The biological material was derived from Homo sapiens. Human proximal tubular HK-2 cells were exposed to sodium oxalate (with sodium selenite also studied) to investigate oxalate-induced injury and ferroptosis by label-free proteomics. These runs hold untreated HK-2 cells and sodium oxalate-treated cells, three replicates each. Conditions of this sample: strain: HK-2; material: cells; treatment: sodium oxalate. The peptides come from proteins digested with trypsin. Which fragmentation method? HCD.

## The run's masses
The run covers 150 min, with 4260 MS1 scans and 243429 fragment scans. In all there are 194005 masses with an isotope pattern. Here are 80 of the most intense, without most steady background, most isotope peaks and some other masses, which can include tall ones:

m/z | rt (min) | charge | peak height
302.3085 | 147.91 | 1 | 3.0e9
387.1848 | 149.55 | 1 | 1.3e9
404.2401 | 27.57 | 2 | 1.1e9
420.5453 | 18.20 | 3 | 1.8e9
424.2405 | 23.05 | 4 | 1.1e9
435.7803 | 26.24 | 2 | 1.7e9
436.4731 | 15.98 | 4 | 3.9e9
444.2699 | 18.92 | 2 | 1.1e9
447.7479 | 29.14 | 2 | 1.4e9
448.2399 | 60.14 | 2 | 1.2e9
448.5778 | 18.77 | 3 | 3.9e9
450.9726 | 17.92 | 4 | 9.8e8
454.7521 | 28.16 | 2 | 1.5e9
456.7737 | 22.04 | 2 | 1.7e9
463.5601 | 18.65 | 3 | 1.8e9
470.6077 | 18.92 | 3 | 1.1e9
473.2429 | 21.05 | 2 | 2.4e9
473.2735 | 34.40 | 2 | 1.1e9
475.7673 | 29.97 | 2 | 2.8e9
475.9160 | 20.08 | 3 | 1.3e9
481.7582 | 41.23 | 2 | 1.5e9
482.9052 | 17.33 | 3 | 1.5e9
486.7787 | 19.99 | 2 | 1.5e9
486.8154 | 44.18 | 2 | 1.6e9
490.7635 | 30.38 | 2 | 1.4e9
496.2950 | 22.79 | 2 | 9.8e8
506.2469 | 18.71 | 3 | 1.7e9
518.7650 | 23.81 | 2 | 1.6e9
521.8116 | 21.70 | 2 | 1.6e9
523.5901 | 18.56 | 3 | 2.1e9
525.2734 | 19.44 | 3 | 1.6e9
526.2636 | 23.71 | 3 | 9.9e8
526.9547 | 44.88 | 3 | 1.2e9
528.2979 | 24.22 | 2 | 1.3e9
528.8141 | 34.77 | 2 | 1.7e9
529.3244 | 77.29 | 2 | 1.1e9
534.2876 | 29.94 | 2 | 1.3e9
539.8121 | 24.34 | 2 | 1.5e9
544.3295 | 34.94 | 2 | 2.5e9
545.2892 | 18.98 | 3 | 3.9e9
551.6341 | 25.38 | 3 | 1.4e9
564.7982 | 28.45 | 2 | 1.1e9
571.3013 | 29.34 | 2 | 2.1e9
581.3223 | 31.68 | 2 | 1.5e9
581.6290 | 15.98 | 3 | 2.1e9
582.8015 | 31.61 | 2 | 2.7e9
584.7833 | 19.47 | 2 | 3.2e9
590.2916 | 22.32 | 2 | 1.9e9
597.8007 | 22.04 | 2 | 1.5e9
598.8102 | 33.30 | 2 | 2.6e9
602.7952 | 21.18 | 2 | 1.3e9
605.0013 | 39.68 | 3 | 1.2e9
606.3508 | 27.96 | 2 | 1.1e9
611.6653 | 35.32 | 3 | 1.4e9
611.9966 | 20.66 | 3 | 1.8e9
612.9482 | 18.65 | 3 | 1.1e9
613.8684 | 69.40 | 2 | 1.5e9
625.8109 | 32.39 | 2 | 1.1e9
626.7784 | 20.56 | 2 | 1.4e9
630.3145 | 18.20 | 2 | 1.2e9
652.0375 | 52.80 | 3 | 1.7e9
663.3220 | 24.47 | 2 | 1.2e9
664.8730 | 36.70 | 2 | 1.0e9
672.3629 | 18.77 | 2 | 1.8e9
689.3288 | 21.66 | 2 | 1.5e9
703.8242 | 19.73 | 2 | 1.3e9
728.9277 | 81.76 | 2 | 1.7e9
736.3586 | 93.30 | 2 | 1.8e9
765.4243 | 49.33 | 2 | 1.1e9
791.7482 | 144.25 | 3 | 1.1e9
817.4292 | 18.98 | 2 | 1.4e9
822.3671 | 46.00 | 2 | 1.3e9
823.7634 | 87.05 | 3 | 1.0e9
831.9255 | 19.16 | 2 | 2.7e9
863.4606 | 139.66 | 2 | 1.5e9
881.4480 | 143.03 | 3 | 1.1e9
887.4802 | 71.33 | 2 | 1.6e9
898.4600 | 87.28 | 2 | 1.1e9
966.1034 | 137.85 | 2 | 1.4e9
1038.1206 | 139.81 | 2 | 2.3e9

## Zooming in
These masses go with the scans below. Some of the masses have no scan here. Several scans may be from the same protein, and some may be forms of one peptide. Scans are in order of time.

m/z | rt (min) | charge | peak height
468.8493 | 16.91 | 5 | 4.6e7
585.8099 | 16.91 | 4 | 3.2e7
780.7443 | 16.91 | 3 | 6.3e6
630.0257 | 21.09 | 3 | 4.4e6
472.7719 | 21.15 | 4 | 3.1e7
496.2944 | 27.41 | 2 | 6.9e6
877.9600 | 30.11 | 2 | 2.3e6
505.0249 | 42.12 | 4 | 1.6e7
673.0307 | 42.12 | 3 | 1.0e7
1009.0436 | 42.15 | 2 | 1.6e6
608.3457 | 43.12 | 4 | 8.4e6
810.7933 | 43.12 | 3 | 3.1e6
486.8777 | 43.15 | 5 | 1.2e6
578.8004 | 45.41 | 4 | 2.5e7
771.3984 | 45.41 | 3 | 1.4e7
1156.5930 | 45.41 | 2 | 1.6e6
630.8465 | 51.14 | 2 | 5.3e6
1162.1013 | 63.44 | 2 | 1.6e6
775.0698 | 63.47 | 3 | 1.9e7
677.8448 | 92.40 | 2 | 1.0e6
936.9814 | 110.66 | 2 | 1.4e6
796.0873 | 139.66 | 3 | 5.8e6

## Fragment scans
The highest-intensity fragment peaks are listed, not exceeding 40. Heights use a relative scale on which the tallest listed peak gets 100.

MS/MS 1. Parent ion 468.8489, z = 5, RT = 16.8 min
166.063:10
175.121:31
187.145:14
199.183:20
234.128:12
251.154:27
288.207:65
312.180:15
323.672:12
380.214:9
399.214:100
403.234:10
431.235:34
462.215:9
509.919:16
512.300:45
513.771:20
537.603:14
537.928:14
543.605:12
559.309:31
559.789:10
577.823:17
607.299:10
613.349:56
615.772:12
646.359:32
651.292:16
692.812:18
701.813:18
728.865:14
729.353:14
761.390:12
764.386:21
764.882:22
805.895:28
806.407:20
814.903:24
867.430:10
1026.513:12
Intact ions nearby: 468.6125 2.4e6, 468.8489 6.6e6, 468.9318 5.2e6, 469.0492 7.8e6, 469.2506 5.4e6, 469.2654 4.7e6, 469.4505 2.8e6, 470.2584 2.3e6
ID: LLHTDGAHERPGGDATVTISHR (confidence 90%)
Protein: Bifunctional methylenetetrahydrofolate dehydrogenase/cyclohydrolase, mitochondrial (MTHFD2, P13995)
Fragment annotation: y(3) (399.214) | y(5) (613.349) | y(4) (512.300) | y(1) (175.121) | b(16)-H2O²⁺ (805.895) | b(16)²⁺ (814.903) | a(2) (199.183) | b(15)³⁺ (509.919) | y(2) (312.180) | b(14)²⁺ (728.865) | b(16)³⁺ (543.605)

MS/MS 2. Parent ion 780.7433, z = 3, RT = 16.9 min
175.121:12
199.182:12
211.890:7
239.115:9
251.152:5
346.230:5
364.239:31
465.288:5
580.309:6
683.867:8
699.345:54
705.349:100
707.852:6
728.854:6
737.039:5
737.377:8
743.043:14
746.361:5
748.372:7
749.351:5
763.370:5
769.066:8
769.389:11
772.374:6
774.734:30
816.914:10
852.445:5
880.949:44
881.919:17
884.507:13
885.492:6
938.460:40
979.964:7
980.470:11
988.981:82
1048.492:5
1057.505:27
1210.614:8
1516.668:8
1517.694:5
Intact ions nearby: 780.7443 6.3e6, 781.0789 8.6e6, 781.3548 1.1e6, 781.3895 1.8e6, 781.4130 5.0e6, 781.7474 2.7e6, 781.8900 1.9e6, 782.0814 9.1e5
ID: LLHTDGAHERPGGDATVTISHR (confidence 99%)
Protein: Bifunctional methylenetetrahydrofolate dehydrogenase/cyclohydrolase, mitochondrial (MTHFD2, P13995)
Fragment annotation: y(20)³⁺ (705.349) | y(19)²⁺ (988.981) | y(17)²⁺ (880.949) | y(18)²⁺ (938.460) | b(3) (364.239) | prec-H2O³⁺ (774.734) | y(20)²⁺ (1057.505) | y(21)³⁺ (743.043) | y(8) (884.507) | a(2) (199.182) | y(1) (175.121) | y(19)-NH3²⁺ (980.470) | y(15)²⁺ (816.914) | int HT (239.115) | y(12) (1210.614) | y(13)²⁺ (683.867) | y(19)-H2O²⁺ (979.964) | y(14)²⁺ (748.372) | b(14)²⁺ (728.854) | b(5) (580.309) | b(3)-H2O (346.230) | b(4) (465.288) | y(16)²⁺ (852.445) | y(20)-H2O²⁺ (1048.492) | int LH (251.152)

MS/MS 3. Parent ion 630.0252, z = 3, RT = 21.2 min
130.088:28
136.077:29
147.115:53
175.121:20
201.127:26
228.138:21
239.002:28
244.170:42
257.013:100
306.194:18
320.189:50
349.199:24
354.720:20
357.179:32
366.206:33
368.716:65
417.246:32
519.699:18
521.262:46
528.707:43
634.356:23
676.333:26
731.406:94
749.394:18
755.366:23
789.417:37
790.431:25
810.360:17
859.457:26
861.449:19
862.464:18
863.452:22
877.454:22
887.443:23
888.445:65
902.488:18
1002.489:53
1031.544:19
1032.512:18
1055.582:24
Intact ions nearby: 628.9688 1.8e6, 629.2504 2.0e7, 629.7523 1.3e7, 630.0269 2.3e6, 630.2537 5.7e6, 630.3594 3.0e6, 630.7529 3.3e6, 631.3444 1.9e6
ID: PLHPPPPPPVQPPQHPR (confidence 85%)
Protein: Apoptotic chromatin condensation inducer in the nucleus (ACIN1, Q9UKV3)
Fragment annotation: y(6) (731.406) | b(7)²⁺ (368.716) | b(6)²⁺ (320.189) | y(6)²⁺ (366.206) | b(8)²⁺ (417.246) | y(7) (859.457) | y(9) (1055.582) | y(5) (634.356) | y(1) (175.121)

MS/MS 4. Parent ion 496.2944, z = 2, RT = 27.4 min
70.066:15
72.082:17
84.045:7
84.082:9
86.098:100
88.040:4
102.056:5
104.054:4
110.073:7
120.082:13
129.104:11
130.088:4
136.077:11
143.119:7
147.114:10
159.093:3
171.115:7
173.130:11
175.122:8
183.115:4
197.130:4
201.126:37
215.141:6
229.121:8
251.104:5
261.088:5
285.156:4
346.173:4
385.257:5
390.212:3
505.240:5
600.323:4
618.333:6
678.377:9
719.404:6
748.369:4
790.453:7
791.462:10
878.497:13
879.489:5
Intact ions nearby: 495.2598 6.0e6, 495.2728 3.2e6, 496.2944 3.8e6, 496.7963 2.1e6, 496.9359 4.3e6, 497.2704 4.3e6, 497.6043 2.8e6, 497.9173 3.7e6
ID: ISITTESLK (confidence 99%)
Protein: Apoptotic chromatin condensation inducer in the nucleus (ACIN1, Q9UKV3)
Fragment annotation: imm. L/I (86.098) | b(2) (201.126) | y(8) (878.497) | y(1)-H2O (129.104) | a(2) (173.130) | y(1) (147.114) | y(7) (791.462) | y(6) (678.377) | imm. K-NH3 (84.082) | imm. E-H2O (84.045) | int IT (215.141) | imm. E (102.056) | y(1)-NH3 (130.088) | int IT-H2O (197.130) | b(2)-H2O (183.115)

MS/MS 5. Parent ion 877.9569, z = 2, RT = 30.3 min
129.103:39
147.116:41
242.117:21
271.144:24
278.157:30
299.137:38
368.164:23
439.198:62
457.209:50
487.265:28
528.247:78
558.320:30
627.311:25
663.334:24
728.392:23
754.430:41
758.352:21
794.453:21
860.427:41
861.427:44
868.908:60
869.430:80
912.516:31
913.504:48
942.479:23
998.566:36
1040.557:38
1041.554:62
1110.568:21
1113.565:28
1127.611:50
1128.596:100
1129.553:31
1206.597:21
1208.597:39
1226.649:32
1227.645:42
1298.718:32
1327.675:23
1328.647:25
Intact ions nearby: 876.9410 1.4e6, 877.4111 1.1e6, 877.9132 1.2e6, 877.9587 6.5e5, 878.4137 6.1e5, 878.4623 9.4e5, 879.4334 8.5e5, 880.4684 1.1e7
ID: SPDKDVDGFHVINVGR (confidence 85%)
Protein: Bifunctional methylenetetrahydrofolate dehydrogenase/cyclohydrolase, mitochondrial (MTHFD2, P13995)
Fragment annotation: prec-NH3²⁺ (869.430) | y(9) (998.566) | y(10) (1113.565) | y(13)²⁺ (728.392) | y(12) (1327.675) | y(7) (794.453)

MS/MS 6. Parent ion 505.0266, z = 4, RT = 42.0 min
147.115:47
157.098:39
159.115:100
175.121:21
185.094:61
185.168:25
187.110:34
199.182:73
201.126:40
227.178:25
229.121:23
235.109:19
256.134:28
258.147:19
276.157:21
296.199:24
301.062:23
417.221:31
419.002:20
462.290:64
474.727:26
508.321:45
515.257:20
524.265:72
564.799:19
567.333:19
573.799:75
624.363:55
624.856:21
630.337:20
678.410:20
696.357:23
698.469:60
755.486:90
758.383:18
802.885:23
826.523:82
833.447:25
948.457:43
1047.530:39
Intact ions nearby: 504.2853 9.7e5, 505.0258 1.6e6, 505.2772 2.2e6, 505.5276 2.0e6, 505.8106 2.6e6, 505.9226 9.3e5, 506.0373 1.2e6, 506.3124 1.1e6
ID: LISVETDIVVDHYKEEK (confidence 99%)
Protein: Heat shock protein 75 kDa, mitochondrial (TRAP1, Q12931)
Fragment annotation: y(9)²⁺ (573.799) | a(2) (199.182) | y(8)²⁺ (524.265) | y(1) (147.115) | y(7) (948.457) | y(8) (1047.530) | y(6)²⁺ (417.221) | y(7)²⁺ (474.727) | b(2) (227.178) | b(3)-H2O (296.199) | y(5) (696.357) | y(13)²⁺ (802.885) | y(2) (276.157) | y(8)-H2O²⁺ (515.257) | y(10)²⁺ (630.337) | y(9)-H2O²⁺ (564.799) | y(2)-H2O (258.147) | b(7) (758.383)

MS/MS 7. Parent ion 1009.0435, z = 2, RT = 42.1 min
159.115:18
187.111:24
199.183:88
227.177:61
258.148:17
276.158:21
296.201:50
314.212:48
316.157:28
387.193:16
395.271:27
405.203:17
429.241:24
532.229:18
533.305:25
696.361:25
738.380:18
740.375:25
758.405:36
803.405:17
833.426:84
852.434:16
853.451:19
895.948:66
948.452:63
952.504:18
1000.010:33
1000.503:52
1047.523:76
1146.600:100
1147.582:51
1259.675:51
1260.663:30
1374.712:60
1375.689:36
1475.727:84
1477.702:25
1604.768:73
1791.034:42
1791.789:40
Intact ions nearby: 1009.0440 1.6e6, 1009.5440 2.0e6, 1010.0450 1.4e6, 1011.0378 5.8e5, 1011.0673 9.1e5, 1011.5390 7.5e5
The same neutral mass as scan 6, in a different charge state and at about the same time. The peaks in common include scan 6's b(2), y(2), y(5), y(7) and y(8).
ID: LISVETDIVVDHYKEEK (confidence 99%)
Protein: Heat shock protein 75 kDa, mitochondrial (TRAP1, Q12931)
Fragment annotation: y(9) (1146.600) | a(2) (199.183) | y(12) (1475.727) | y(6) (833.426) | y(8) (1047.523) | y(13) (1604.768) | y(15)²⁺ (895.948) | y(7) (948.452) | b(2) (227.177) | y(11) (1374.712) | prec-NH3²⁺ (1000.503) | y(10) (1259.675) | b(3)-H2O (296.201) | b(3) (314.212) | b(7) (758.405) | b(4)-H2O (395.271) | b(7)-H2O (740.375) | y(5) (696.361) | y(4) (533.305) | int ISVE (429.241) | int SV (187.111) | y(2) (276.158) | int SV-CO (159.115) | y(12)²⁺ (738.380) | y(16)²⁺ (952.504) | y(2)-H2O (258.148) | y(3) (405.203) | y(14)²⁺ (852.434) | y(3)-H2O (387.193)

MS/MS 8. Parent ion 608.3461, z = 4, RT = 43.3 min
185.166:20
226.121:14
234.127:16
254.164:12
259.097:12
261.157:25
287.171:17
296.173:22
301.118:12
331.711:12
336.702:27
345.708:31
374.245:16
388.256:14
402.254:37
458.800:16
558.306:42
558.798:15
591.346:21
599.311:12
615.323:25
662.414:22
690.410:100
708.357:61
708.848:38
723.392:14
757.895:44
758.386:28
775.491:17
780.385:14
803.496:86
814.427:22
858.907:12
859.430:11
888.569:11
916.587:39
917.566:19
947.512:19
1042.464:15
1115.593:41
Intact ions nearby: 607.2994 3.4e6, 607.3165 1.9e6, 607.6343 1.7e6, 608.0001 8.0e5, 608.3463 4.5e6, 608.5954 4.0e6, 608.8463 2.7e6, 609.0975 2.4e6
ID: RPHLSVILVGENPASHSYVLNK (confidence 99%)
Protein: Bifunctional methylenetetrahydrofolate dehydrogenase/cyclohydrolase, mitochondrial (MTHFD2, P13995)
Fragment annotation: b(6) (690.410) | b(7) (803.496) | y(13)²⁺ (708.357) | y(14)²⁺ (757.895) | y(10)²⁺ (558.306) | y(10) (1115.593) | b(8) (916.587) | b(7)²⁺ (402.254) | b(6)²⁺ (345.708) | b(6)-H2O²⁺ (336.702) | y(2) (261.157) | y(11)²⁺ (615.323) | y(15)²⁺ (814.427) | b(5)²⁺ (296.173) | a(6) (662.414) | b(5) (591.346) | y(8) (947.512) | b(5)-H2O²⁺ (287.171) | y(3) (374.245) | b(8)²⁺ (458.800) | y(6) (723.392) | b(2) (254.164) | int GEN (301.118)

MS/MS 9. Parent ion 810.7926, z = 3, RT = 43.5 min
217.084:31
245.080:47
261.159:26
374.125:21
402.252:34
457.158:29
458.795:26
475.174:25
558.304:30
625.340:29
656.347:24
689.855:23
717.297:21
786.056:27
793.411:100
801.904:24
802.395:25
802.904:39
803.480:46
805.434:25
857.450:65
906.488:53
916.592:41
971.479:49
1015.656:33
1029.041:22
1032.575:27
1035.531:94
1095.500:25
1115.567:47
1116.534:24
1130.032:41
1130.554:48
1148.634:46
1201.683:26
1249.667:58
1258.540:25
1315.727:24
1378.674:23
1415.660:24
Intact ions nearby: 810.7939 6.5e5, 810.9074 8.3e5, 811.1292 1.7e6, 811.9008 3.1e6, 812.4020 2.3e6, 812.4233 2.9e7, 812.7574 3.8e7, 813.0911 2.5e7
The same neutral mass as scan 8, in a different charge state and at about the same time. Shared peaks include that scan's b(7), b(7)²⁺, b(8)²⁺, y(2) and y(10)²⁺.
ID: RPHLSVILVGENPASHSYVLNK (confidence 90%)
Protein: Bifunctional methylenetetrahydrofolate dehydrogenase/cyclohydrolase, mitochondrial (MTHFD2, P13995)
Fragment annotation: y(10) (1115.567) | b(7) (803.480) | b(7)²⁺ (402.252) | b(9) (1015.656) | y(10)²⁺ (558.304) | b(11) (1201.683) | y(2) (261.159) | b(8)²⁺ (458.795) | y(15)-H2O²⁺ (805.434) | b(12) (1315.727) | b(19)²⁺ (1029.041)

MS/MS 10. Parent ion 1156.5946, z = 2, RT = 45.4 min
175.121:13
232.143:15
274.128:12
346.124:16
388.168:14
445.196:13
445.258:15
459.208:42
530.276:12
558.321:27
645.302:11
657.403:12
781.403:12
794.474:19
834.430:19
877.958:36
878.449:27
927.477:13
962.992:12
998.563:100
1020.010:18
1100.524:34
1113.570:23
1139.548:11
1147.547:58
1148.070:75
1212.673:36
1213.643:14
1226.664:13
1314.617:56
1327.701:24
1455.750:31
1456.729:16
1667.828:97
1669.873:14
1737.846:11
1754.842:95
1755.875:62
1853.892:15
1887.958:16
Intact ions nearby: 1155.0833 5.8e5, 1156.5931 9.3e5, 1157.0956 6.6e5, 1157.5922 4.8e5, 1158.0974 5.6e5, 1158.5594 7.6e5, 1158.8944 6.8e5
Compared with scan 5, the neutral mass is about 557.28 Da heavier. Shared peaks include that scan's y(9), y(10) and y(12).
ID: IC[+57.0215]NAVSPDKDVDGFHVINVGR (confidence 99%)
Protein: Bifunctional methylenetetrahydrofolate dehydrogenase/cyclohydrolase, mitochondrial (MTHFD2, P13995)
Fragment annotation: y(9) (998.563) | y(15) (1667.828) | b(16) (1754.842) | prec-NH3²⁺ (1148.070) | b(12) (1314.617) | b(4) (459.208) | y(11) (1212.673) | y(16)²⁺ (877.958) | b(10) (1100.524) | y(13) (1455.750) | y(12) (1327.701) | y(10) (1113.570) | y(7) (794.474) | y(15)²⁺ (834.430) | y(19)²⁺ (1020.010) | int C[+57.0215]NA (346.124) | y(4) (445.258) | y(2) (232.143) | b(3) (388.168) | y(1) (175.121) | y(17)²⁺ (927.477) | y(6) (657.403) | b(2) (274.128) | y(18)²⁺ (962.992) | b(6) (645.302) | y(16)-NH3 (1737.846)

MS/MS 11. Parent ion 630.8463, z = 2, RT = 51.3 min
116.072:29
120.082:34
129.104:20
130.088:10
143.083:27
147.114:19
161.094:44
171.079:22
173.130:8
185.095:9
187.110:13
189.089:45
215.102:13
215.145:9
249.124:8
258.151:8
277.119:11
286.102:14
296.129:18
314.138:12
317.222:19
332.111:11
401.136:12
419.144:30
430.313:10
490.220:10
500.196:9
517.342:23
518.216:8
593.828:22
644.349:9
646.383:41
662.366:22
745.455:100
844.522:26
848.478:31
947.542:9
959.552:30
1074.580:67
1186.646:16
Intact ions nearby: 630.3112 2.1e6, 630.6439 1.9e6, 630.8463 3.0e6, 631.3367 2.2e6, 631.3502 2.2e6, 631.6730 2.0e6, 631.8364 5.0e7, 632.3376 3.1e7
ID: DPTVSALLTSEK (confidence 60%)
Protein: Glutathione S-transferase omega-1 (GSTO1, P78417), if the peptide is right
Fragment annotation: y(8) (848.478) | y(1)-H2O (129.104) | y(1) (147.114) | b(3)-H2O (296.129) | b(3) (314.138) | y(1)-NH3 (130.088) | a(2) (185.095) | y(9) (947.542)

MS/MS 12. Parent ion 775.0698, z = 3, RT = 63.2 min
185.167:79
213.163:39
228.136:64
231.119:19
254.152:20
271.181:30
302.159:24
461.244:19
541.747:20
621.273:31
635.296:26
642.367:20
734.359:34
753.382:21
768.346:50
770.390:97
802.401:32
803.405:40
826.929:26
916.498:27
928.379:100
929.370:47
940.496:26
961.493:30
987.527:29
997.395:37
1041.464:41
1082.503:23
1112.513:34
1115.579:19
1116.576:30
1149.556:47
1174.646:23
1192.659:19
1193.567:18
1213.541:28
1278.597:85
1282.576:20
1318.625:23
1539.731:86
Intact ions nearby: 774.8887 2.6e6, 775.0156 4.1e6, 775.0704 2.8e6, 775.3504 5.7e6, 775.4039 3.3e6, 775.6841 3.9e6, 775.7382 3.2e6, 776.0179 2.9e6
ID: LVSDGQALPEMEIHLQTNAEK (confidence 90%)
Protein: Heat shock protein 75 kDa, mitochondrial (TRAP1, Q12931)
Fragment annotation: y(13)²⁺ (770.390) | y(13) (1539.731) | a(2) (185.167) | b(2) (213.163) | y(8) (940.496) | y(14)²⁺ (826.929) | y(4) (461.244) | y(4)²⁺ (231.119)

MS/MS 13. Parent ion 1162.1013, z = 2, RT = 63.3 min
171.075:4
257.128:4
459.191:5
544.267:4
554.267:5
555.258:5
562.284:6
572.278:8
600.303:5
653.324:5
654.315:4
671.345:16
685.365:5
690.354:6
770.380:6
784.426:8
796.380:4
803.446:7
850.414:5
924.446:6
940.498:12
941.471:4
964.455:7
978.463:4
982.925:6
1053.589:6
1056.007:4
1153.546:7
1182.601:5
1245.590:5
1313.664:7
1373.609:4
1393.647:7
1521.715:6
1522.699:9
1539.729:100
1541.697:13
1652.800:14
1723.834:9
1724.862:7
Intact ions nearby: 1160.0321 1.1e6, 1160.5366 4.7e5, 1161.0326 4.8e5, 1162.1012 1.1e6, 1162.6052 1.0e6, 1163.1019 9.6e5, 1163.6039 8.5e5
The same neutral mass as scan 12, at another charge and at about the same time. The peaks in common include scan 12's y(8), y(13) and y(13)²⁺.
ID: LVSDGQALPEMEIHLQTNAEK (confidence 99%)
Protein: Heat shock protein 75 kDa, mitochondrial (TRAP1, Q12931)
Fragment annotation: y(13) (1539.729) | b(7) (671.345) | y(14) (1652.800) | y(8) (940.498) | y(15) (1723.834) | y(13)-NH3 (1522.699) | b(8) (784.426) | y(7) (803.446) | y(11) (1313.664) | y(13)²⁺ (770.380) | y(6) (690.354) | y(13)-H2O (1521.715) | y(5) (562.284) | y(9) (1053.589) | b(6) (600.303) | y(10) (1182.601) | b(7)-H2O (653.324) | y(19)²⁺ (1056.007) | b(7)-NH3 (654.315) | int GQA (257.128) | y(5)-H2O (544.267)

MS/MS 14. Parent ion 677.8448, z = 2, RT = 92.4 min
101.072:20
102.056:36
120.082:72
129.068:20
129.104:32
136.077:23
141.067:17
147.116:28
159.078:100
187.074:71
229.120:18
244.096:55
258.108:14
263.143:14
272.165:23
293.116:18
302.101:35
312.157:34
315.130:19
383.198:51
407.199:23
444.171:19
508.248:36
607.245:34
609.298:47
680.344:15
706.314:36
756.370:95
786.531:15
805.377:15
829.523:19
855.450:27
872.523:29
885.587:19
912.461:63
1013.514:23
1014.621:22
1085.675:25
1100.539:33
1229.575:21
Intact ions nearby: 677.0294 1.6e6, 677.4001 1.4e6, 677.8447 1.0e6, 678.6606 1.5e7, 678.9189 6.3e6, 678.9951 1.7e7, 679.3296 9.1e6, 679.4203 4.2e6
ID: no reliable match

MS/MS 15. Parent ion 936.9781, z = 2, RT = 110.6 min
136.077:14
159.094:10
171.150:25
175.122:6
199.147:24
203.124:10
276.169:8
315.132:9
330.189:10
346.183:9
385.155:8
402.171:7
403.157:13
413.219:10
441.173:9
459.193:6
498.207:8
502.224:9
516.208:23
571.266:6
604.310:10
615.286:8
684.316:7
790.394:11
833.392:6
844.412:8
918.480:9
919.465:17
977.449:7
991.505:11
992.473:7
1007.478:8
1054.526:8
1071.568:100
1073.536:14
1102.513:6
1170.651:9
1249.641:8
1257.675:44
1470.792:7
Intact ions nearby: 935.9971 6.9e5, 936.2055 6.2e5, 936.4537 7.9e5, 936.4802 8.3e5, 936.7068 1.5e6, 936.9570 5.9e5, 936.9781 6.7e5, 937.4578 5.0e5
ID: unknown

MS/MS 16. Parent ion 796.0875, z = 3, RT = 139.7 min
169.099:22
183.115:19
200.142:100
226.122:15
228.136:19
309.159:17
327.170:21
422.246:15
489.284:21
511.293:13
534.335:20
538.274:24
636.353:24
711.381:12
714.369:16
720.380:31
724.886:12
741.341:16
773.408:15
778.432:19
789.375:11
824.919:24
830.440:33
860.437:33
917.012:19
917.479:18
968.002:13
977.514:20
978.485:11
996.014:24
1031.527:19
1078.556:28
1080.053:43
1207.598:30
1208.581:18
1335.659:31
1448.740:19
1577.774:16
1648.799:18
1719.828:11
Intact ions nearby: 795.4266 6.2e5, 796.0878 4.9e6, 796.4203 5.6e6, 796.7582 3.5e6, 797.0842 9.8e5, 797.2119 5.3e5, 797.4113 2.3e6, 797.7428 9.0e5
ID: NLPAGTLAAQ[+0.9840]LQETFGHFGSLGR (confidence 95%)
Protein: Probable RNA-binding protein 19 (RBM19, Q9Y4C8)
Fragment annotation: a(2) (200.142) | y(21)²⁺ (1080.053) | y(8) (830.440) | y(16)²⁺ (860.437) | y(21)³⁺ (720.380) | y(12) (1335.659) | y(11) (1207.598) | y(10) (1078.556) | y(6) (636.353) | y(15)²⁺ (824.919) | y(19)²⁺ (996.014) | int PA (169.099) | y(5) (489.284) | int PAGT (327.170) | y(9) (977.514) | b(2) (228.136) | y(20)²⁺ (1031.527) | y(13) (1448.740) | y(15) (1648.799) | y(14) (1577.774) | y(7) (773.408) | int PAG (226.122) | int PAGTLA (511.293) | y(13)²⁺ (724.886) | y(16) (1719.828)

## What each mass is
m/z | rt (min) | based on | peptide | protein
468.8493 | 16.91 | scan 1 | LLHTDGAHERPGGDATVTISHR | MTHFD2
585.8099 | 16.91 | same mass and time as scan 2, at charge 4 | LLHTDGAHERPGGDATVTISHR | MTHFD2
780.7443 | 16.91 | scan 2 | LLHTDGAHERPGGDATVTISHR | MTHFD2
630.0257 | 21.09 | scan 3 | PLHPPPPPPVQPPQHPR | ACIN1
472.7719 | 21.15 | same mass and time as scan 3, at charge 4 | PLHPPPPPPVQPPQHPR | ACIN1
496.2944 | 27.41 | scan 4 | ISITTESLK | ACIN1
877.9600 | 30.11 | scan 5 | SPDKDVDGFHVINVGR | MTHFD2
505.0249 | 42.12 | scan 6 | LISVETDIVVDHYKEEK | TRAP1
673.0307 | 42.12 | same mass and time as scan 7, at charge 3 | LISVETDIVVDHYKEEK | TRAP1
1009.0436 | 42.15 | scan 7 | LISVETDIVVDHYKEEK | TRAP1
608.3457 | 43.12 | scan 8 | RPHLSVILVGENPASHSYVLNK | MTHFD2
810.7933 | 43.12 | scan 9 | RPHLSVILVGENPASHSYVLNK | MTHFD2
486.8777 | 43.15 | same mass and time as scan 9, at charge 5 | RPHLSVILVGENPASHSYVLNK | MTHFD2
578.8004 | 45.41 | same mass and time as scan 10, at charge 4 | IC[+57.0215]NAVSPDKDVDGFHVINVGR | MTHFD2
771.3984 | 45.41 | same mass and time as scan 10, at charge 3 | IC[+57.0215]NAVSPDKDVDGFHVINVGR | MTHFD2
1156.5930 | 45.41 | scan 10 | IC[+57.0215]NAVSPDKDVDGFHVINVGR | MTHFD2
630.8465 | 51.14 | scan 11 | DPTVSALLTSEK (uncertain) | GSTO1, if the peptide is right
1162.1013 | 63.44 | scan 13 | LVSDGQALPEMEIHLQTNAEK | TRAP1
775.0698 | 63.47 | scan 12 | LVSDGQALPEMEIHLQTNAEK | TRAP1
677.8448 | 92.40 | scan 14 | not assigned | -
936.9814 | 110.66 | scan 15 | not assigned | -
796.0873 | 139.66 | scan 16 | NLPAGTLAAQ[+0.9840]LQETFGHFGSLGR | RBM19

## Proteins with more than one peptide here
- Scans 1, 2, 5, 8, 9 and 10: 4 peptides of Bifunctional methylenetetrahydrofolate dehydrogenase/cyclohydrolase, mitochondrial (MTHFD2, P13995). These scans cover residues 67-88, 144-164 and 212-233 of its 350 residues.
- Scans 3 and 4: 2 peptides of Apoptotic chromatin condensation inducer in the nucleus (ACIN1, Q9UKV3). These scans cover residues 864-872 and 1116-1132 of its 1341 residues.
- Scans 6, 7, 12 and 13: 2 peptides of Heat shock protein 75 kDa, mitochondrial (TRAP1, Q12931). These scans cover residues 131-151 and 547-563 of its 704 residues.